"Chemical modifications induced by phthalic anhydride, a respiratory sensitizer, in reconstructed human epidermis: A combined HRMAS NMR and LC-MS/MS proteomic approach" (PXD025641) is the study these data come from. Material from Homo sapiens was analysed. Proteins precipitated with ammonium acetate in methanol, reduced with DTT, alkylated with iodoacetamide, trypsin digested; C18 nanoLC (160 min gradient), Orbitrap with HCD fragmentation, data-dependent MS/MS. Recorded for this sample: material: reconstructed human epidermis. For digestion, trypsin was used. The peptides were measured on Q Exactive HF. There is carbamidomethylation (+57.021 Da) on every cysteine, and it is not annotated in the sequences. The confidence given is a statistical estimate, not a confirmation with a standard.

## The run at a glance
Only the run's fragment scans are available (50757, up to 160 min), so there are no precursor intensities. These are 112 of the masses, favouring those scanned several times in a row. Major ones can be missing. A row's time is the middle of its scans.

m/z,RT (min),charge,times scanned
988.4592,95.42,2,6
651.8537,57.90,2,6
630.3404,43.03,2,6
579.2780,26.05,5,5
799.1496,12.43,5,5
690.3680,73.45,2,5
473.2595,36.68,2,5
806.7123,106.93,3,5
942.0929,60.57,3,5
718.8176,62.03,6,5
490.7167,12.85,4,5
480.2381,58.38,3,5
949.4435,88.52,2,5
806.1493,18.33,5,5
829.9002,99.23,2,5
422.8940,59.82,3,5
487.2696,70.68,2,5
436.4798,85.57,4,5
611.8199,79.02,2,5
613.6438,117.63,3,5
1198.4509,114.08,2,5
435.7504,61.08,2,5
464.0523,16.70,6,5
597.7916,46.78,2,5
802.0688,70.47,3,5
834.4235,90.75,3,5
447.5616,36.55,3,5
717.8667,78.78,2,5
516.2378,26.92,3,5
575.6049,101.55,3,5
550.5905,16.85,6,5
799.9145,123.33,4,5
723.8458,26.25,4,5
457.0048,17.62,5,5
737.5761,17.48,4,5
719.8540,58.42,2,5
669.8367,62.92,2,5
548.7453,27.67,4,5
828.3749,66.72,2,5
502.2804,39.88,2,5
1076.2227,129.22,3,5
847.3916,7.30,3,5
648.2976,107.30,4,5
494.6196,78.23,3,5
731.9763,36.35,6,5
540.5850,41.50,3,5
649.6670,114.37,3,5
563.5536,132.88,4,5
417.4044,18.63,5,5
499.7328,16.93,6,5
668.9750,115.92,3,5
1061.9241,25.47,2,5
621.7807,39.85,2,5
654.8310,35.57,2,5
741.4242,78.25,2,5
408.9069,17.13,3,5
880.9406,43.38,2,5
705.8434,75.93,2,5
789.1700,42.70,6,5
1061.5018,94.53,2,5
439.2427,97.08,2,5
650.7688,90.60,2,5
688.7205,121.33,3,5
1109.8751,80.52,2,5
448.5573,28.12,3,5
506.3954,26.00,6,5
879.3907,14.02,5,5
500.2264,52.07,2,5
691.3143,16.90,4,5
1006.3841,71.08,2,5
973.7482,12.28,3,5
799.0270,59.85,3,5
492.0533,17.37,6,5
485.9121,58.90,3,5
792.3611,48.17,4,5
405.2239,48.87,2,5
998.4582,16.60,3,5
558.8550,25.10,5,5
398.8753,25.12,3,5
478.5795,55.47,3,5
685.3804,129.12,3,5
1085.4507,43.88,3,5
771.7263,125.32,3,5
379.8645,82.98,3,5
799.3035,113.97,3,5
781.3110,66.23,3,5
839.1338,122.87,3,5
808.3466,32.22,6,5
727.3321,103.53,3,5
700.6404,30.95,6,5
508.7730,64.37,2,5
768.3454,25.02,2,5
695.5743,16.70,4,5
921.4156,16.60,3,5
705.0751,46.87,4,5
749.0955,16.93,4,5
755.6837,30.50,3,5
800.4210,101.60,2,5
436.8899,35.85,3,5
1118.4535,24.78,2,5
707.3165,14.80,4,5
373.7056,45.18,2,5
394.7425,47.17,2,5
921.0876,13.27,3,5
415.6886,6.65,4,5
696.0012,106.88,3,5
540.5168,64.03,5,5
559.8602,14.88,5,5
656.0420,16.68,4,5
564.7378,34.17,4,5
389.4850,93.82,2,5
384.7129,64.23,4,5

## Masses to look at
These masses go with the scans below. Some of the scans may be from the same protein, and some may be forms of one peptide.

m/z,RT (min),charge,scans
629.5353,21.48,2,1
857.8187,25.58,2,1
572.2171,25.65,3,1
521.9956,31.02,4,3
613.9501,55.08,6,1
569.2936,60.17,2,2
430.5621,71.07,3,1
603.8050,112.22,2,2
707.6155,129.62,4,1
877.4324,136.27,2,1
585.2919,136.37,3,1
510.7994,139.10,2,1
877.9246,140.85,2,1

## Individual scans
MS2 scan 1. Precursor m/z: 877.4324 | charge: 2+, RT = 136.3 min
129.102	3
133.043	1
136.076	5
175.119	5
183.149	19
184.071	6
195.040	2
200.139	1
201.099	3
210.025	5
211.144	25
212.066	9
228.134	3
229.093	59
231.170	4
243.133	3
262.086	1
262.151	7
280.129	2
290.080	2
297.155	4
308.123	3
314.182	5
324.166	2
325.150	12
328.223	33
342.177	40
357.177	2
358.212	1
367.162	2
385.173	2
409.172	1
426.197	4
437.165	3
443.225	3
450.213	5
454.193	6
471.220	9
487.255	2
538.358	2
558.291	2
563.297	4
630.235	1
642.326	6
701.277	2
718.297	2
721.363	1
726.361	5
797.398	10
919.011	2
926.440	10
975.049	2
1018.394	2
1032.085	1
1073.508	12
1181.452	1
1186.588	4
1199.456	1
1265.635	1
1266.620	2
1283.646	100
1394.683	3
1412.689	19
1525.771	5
Best candidate: NNLEPLFEAYLGSMR
Estimated confidence: very high, 99%
Source protein: Keratin, type II cytoskeletal 79 (KRT79, Q5XKE5) (or a close relative)
Fragment annotation: y11 1283.646, b2 229.093, b3 342.177, internal PL 211.144, y12 1412.689, internal PL-CO 183.149, y9 1073.508, b3-NH3 325.150, y8 926.440, y7 797.398, b2-NH3 212.066, b4 471.220, b4-NH3 454.193, y11++ 642.326, y13 1525.771, imm Y 136.076, y6 726.361, y4 450.213, a3 314.182, y1 175.119, y10 1186.588, y5 563.297, a2 201.099, internal NL 228.134, internal LE 243.133, y12-H2O 1394.683, a4 443.225, internal EPLF 487.255, b3-H2O 324.166, internal NLE 357.177, y11-NH3 1266.620, internal PLFEA 558.291, internal PLF 358.212, internal NL-CO 200.139, y11-H2O 1265.635

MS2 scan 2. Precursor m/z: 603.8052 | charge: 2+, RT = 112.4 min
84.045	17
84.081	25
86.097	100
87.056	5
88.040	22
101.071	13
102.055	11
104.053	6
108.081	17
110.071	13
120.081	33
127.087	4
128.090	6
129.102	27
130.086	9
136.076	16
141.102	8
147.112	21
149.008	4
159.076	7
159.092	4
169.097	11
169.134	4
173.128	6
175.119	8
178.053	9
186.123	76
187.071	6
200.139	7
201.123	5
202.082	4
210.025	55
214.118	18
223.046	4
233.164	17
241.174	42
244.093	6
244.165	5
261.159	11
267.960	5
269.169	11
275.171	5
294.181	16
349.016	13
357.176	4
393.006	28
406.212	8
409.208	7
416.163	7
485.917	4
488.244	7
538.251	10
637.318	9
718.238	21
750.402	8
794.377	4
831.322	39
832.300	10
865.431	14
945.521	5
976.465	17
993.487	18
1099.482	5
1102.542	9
Best candidate: NVQDLVEDFK
Estimated confidence: very high, 99%
Source protein: Keratin, type II cytoskeletal 79 (KRT79, Q5XKE5) (or a close relative)
Fragment annotation: imm L/I 86.097, a2 186.123, imm F 120.081, y1-H2O 129.102, imm K-NH3 84.081, imm D 88.040, y1 147.112, b2 214.118, y8 993.487, imm E-H2O 84.045, y8-NH3 976.465, y2 294.181, y7 865.431, imm Q 101.071, imm E 102.055, y4 538.251, y5 637.318, y1-NH3 130.086, y6 750.402, y3 409.208, y8-H2O++ 488.244, a1 87.056, internal QDL 357.176

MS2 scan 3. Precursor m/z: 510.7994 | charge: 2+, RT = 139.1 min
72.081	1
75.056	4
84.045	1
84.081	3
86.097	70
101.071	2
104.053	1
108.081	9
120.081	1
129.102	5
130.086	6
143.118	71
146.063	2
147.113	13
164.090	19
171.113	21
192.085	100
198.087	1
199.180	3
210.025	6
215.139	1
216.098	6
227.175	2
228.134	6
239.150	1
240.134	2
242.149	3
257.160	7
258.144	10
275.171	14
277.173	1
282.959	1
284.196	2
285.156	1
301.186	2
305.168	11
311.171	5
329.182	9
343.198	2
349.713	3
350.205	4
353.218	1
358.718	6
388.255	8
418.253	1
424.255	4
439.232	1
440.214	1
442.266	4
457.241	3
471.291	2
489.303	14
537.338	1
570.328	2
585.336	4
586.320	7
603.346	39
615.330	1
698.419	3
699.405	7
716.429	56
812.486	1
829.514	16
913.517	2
Best candidate: no confident match

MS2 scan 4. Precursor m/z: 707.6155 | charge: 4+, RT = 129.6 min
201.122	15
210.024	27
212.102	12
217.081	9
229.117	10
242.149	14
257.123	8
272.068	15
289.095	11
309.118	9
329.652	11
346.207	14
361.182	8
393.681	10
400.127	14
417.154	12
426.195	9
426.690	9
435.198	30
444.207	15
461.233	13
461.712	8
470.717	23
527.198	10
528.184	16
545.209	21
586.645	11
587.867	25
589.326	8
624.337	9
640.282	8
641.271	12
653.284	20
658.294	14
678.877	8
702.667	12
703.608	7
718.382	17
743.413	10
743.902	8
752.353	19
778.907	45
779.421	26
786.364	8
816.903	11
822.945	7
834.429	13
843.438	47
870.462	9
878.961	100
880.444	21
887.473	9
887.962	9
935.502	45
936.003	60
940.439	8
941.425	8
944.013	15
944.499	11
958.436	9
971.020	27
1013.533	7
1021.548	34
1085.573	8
Best candidate: QCQQLQTAIAEAEQRGELALKDAQK
Estimated confidence: very high, 99%
Source protein: Keratin, type II cytoskeletal 79 (KRT79, Q5XKE5) (or a close relative)
Fragment annotation: y16++ 878.961, y17++ iso1 936.003, y15++ 843.438, y17++ 935.502, y19++ 1021.548, y18++ 971.020, b4 545.209, b4-NH3 528.184, b2-NH3 272.068, y4-NH3 444.207, b3-NH3 400.127, b5 658.294, internal QL 242.149, y3 346.207, y15-H2O++ 834.429, y4 461.233, b5-NH3 641.271, b3 417.154, b2 289.095, b4-H2O 527.198, y13++ 743.413, b8 958.436, b5-H2O 640.282, y12++ 678.877, y5 589.326, internal QQ 257.123, y20++ 1085.573, b6 786.364, b8-H2O 940.439

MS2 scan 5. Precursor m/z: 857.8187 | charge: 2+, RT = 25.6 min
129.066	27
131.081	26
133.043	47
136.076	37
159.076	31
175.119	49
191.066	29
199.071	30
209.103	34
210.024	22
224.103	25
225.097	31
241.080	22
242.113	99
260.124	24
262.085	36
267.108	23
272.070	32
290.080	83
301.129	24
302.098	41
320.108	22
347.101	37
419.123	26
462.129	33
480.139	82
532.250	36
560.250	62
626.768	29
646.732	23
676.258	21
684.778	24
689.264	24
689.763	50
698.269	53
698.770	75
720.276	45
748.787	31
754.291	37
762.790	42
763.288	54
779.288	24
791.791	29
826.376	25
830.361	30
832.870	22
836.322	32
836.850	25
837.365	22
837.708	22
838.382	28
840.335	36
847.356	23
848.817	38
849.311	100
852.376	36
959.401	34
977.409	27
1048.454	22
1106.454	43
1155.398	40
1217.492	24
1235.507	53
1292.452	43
Best candidate: GTTYHCKEEECEGD
Estimated confidence: very high, 99%
Source protein: Late cornified envelope protein 6A (LCE6A, A0A183)
Fragment annotation: parent-NH3++ 849.311, b3-H2O 242.113, internal EC 290.080, y4 480.139, b11++ iso1 698.770, b5 560.250, b12++ iso1 763.288, b10 1235.507, b11++ 698.269, b11-NH3++ 689.763, imm C(cam) 133.043, b6 720.276, y10 1292.452, b9 1106.454, b12++ 762.790, y3-H2O 302.098, y9 1155.398, parent-H2O++ 848.817, internal CEG 347.101, imm Y 136.076, internal EC-CO 262.085, a5 532.250, b8-H2O 959.401, y4-H2O 462.129, internal EC-H2O 272.070, b2 159.076, b7-H2O 830.361, y2 191.066, b8 977.409, internal EEC 419.123, a2 131.081, internal YH 301.129, b3 260.124, b11-H2O++ 689.264, b10-H2O 1217.492, y10++ 646.732, y3 320.108

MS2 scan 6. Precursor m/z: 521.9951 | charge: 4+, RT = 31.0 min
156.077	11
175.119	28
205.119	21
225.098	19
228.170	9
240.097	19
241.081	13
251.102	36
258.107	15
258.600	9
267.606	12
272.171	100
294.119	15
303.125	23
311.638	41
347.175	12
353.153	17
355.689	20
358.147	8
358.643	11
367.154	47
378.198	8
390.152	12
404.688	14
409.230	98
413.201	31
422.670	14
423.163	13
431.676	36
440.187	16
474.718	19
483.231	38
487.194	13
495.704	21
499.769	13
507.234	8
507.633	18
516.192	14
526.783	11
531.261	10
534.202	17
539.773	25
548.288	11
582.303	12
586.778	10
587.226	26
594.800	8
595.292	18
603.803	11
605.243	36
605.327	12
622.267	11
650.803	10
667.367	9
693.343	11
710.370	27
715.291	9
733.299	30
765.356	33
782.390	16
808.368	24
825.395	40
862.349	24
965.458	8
Best candidate: SNSNTTQETLEIM[+15.9949]KESEK
Estimated confidence: very low, 35%
Source protein: R3H domain-containing protein 2 (R3HDM2, Q9Y2K5), if the peptide is right
Fragment annotation: b6 605.243, b7 733.299, b8 862.349, y13-H2O++ 782.390, y10-NH3++ 603.803, b7-H2O 715.291

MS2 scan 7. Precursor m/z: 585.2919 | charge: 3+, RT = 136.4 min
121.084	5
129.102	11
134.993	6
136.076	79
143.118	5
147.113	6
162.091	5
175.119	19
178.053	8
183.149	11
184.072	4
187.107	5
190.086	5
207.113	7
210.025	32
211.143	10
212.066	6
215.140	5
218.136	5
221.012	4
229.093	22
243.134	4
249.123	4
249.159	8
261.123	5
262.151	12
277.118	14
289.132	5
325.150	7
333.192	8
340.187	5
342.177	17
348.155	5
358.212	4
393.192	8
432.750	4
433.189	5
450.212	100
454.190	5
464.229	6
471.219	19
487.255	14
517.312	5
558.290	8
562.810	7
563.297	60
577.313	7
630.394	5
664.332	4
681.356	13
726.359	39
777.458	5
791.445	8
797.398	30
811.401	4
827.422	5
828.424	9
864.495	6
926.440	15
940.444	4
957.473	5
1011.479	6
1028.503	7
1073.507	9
Same neutral mass as scan 1, in a different charge state and at about the same time. Shared peaks include that scan's b4, y1, y4, y5, y6, y7, y8 and y9.
Best candidate: NNLEPLFEAYLGSMR
Estimated confidence: very high, 99%
Source protein: Keratin, type II cytoskeletal 79 (KRT79, Q5XKE5) (or a close relative)
Fragment annotation: y4 450.212, imm Y 136.076, y5 563.297, y6 726.359, y7 797.398, b2 229.093, y1 175.119, b4 471.219, b3 342.177, y8 926.440, internal EPLF 487.255, internal FE 277.118, b6 681.356, internal PL-CO 183.149, internal PL 211.143, y9 1073.507, b7 828.424, internal PLFEA 558.290, y3 393.192, b3-NH3 325.150, b9 1028.503, b2-NH3 212.066, b9-NH3 1011.479, y2-NH3 289.132, y4-NH3 433.189, internal LE-CO 215.140, internal FEA 348.155, b4-NH3 454.190, internal LEP 340.187, b8 957.473, b8-NH3 940.444, internal PLF 358.212, internal LE 243.134, b7-NH3 811.401, b6-NH3 664.332, internal FE-CO 249.123

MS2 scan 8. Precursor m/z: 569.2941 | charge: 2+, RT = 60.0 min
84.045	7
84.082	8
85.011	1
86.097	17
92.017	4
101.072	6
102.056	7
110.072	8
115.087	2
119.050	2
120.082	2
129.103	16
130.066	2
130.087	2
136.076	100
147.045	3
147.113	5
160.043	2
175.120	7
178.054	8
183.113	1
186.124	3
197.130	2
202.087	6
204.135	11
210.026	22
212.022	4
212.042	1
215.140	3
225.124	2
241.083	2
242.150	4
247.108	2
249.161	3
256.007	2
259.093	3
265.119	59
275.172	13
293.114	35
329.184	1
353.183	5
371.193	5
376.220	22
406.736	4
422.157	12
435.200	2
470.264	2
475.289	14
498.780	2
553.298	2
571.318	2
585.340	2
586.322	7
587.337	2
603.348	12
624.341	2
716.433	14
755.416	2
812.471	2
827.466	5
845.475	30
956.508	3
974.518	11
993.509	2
Best candidate: YEELQVTAGK
Estimated confidence: high, 95%
Source protein: Keratin, type II cytoskeletal 79 (KRT79, Q5XKE5) (or a close relative)
Fragment annotation: imm Y 136.076, a2 265.119, b2 293.114, y8 845.475, y4 376.220, imm L/I 86.097, y1-H2O 129.103, y7 716.433, y5 475.289, y3 275.172, b3 422.157, y6 603.348, y2 204.135, y9 974.518, imm K-NH3 84.082, imm E 102.056, imm E-H2O 84.045, y6-NH3 586.322, imm Q 101.072, internal ELQ 371.193, y1 147.113, internal ELQ-H2O 353.183, y8-H2O 827.466, internal LQ 242.150, y9-H2O 956.508, y2-H2O 186.124, internal EE 259.093, y1-NH3 130.087, y6-H2O 585.340, internal ELQV 470.264, internal EE-H2O 241.083, internal QVT 329.184

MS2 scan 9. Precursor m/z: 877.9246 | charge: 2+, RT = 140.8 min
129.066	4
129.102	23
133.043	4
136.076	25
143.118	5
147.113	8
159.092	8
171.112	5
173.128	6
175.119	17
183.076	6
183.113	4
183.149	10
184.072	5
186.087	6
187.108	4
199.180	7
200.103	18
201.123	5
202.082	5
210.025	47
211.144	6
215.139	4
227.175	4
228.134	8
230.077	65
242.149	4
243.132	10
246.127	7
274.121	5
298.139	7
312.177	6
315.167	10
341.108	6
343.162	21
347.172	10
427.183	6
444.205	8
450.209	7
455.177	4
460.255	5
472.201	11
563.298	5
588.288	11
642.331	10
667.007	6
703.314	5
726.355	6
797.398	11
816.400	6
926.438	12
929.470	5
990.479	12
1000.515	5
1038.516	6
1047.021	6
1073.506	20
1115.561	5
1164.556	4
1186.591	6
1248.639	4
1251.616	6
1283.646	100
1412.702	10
Compared with scan 7, the neutral mass is about 0.98 Da heavier. The peaks in common include scan 7's y1, y4, y5, y6, y7, y8 and y9. Shifted by that mass: that scan's b2 to 230.077, b3 to 343.162, b4 to 472.201.
Best candidate: NN[+0.9840]LEPLFEAYLGSMR
Estimated confidence: moderate, 80%
Competing matches: N[+0.9840]NLEPLFEAYLGSMR, very low, 20%
These differ only in where the modification sits.
Source protein: Keratin, type II cytoskeletal 79 (KRT79, Q5XKE5) (or a close relative)
Fragment annotation under the best match: y11 1283.646, b2 230.077, imm Y 136.076, b3 343.162, y9 1073.506, y1 175.119, y8 926.438, b4 472.201, y7 797.398, y11++ 642.331, y12 1412.702, internal LE 243.132, internal PL-CO 183.149, a3 315.167, y4 450.209, internal PL 211.144, y6 726.355, y10 1186.591, internal LG-CO 143.118, a2 202.082, y5 563.298, internal LG 171.112, internal LE-CO 215.139, b4-NH3 455.177

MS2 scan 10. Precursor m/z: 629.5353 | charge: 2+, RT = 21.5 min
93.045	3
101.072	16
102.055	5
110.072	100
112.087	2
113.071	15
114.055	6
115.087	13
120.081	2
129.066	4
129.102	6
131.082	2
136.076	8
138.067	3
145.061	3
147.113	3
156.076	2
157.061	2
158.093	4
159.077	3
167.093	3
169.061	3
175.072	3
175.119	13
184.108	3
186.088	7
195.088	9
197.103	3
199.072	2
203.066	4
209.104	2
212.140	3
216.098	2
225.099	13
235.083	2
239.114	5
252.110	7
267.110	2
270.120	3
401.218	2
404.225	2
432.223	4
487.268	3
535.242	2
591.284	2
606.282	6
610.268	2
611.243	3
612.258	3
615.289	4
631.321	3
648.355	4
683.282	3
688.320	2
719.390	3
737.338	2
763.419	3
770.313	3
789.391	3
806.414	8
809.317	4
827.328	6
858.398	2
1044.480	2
Best candidate: unassigned

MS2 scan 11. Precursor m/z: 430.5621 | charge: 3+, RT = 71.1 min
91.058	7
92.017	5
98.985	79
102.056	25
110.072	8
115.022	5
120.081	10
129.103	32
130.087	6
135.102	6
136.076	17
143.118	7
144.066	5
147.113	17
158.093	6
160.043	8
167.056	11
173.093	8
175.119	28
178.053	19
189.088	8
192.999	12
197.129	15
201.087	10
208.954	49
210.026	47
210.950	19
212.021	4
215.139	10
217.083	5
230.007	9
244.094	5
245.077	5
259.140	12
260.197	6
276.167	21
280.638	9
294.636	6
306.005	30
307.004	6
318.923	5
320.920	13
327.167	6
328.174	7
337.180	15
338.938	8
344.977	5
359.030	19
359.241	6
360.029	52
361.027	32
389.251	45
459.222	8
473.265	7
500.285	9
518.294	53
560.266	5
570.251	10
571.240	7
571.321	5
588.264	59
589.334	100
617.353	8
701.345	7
Best candidate: DTKNEIAELTR
Estimated confidence: very high, 99%
Source protein: Keratin, type II cytoskeletal 79 (KRT79, Q5XKE5) (or a close relative)
Fragment annotation: y5 589.334, b5 588.264, y4 518.294, y3 389.251, y1 175.119, imm E 102.056, y2 276.167, y2-NH3 259.140, b5-H2O 570.251, y4-H2O 500.285, a2 189.088, b3++ 173.093, b4 459.222, b5-NH3 571.240, b6 701.345, b5++ 294.636, b3-H2O 327.167, y1-NH3 158.093, y5-H2O 571.321, b2 217.083, a5 560.266

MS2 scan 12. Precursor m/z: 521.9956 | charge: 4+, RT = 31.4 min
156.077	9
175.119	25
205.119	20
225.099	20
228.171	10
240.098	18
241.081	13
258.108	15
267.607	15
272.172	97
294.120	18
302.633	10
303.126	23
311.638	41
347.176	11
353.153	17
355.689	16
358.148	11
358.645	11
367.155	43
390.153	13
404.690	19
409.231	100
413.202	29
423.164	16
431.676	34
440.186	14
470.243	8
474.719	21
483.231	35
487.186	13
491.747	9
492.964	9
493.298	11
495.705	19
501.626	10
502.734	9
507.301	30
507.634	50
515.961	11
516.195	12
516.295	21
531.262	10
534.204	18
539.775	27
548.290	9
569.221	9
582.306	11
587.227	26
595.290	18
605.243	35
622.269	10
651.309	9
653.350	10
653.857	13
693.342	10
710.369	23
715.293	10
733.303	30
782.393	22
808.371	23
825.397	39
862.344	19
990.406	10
Best candidate: SNSNTTQETLEIM[+15.9949]KESEK
Estimated confidence: low, 40%
Source protein: R3H domain-containing protein 2 (R3HDM2, Q9Y2K5), if the peptide is right
Fragment annotation: b6 605.243, b7 733.303, y13-H2O++ 782.393, b8 862.344, b5-NH3 487.186, b7-H2O 715.293

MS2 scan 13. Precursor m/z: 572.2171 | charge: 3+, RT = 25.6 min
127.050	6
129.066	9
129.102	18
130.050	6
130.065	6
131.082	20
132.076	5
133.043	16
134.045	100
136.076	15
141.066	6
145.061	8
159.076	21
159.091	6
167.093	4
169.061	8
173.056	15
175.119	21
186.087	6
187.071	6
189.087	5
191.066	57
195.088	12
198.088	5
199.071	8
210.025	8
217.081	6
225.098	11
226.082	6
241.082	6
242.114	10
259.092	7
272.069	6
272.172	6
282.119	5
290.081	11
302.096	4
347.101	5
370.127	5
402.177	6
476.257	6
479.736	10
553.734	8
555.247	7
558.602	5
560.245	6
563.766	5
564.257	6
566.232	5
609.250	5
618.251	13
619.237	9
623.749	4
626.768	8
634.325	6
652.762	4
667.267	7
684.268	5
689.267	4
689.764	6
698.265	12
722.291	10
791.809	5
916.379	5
The same neutral mass as scan 5, at another charge and at about the same time. Recurring here: scan 5's b2, b5, b11++ and y2.
Best candidate: GTTYHCKEEECEGD
Estimated confidence: very high, 99%
Source protein: Late cornified envelope protein 6A (LCE6A, A0A183)
Fragment annotation: y1 134.045, y2 191.066, b2 159.076, a2 131.082, imm C(cam) 133.043, imm Y 136.076, y2-H2O 173.056, b10++ 618.251, b11++ 698.265, internal EC 290.081, b3-H2O 242.114, b9++ 553.734, internal EG-H2O 169.061, internal EE 259.092, internal TYH 402.177, b2-H2O 141.066, b11-H2O++ iso1 689.764, b5 560.245, internal EE-H2O 241.082, internal EG 187.071, internal EC-H2O 272.069, b10-H2O++ 609.250, internal CEG 347.101, b11-H2O++ 689.267, y3-H2O 302.096

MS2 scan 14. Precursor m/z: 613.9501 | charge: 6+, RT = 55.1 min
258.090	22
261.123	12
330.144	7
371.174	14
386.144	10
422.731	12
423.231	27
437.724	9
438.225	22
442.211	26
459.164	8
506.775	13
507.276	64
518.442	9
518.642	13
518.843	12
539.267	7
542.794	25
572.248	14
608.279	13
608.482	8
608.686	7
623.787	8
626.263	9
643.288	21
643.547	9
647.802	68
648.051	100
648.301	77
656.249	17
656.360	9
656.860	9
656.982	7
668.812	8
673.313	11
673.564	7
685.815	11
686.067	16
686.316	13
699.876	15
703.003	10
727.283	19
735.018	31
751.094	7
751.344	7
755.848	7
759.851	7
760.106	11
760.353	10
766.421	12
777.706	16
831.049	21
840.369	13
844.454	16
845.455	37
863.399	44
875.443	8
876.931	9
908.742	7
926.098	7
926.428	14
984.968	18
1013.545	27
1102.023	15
Best candidate: SNPCLAPYSTPCGAPHSEGCHSSSQRPEVQKPR
Estimated confidence: high, 90%
Source protein: Late cornified envelope protein 6A (LCE6A, A0A183)
Fragment annotation: y23+++ 863.399, y19+++ 735.018, internal PCLA 442.211, b6 643.288, y22+++ 831.049, y17++ 984.968, y21+++ 777.706, y19++ 1102.023, y12++ 699.876, internal PCL 371.174, y25+++ iso1 926.428, b5 572.248, b6-NH3 626.263, y11++ iso1 656.860, y15++ 876.931, y11++ 656.360, b4 459.164, internal PCLAP 539.267, y17+++ 656.982, y25+++ 926.098

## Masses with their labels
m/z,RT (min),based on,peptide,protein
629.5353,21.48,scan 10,not assigned,-
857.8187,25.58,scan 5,GTTYHCKEEECEGD,LCE6A
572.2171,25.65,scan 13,GTTYHCKEEECEGD,LCE6A
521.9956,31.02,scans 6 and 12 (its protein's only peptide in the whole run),SNSNTTQETLEIM[+15.9949]KESEK (only a guess),"R3HDM2, if the peptide is right (rests on one peptide)"
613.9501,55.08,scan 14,SNPCLAPYSTPCGAPHSEGCHSSSQRPEVQKPR,LCE6A
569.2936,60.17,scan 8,YEELQVTAGK,KRT79 (or a close relative)
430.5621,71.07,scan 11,DTKNEIAELTR,KRT79 (or a close relative)
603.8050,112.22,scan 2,NVQDLVEDFK,KRT79 (or a close relative)
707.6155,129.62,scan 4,QCQQLQTAIAEAEQRGELALKDAQK,KRT79 (or a close relative)
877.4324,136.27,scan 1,NNLEPLFEAYLGSMR,KRT79 (or a close relative)
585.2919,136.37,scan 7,NNLEPLFEAYLGSMR,KRT79 (or a close relative)
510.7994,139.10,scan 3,not assigned,-
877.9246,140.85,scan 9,NN[+0.9840]LEPLFEAYLGSMR (site uncertain),KRT79 (or a close relative)

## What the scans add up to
- Scans 1, 2, 4, 7, 8, 9 and 11: 5 peptides of Keratin, type II cytoskeletal 79 (KRT79, Q5XKE5). These scans cover residues 189-203, 222-231, 341-350, 357-367 and 382-406 of its 535 residues.
- Scans 5, 13 and 14: 2 peptides of Late cornified envelope protein 6A (LCE6A, A0A183). These scans cover residues 23-55 and 67-80 of its 80 residues.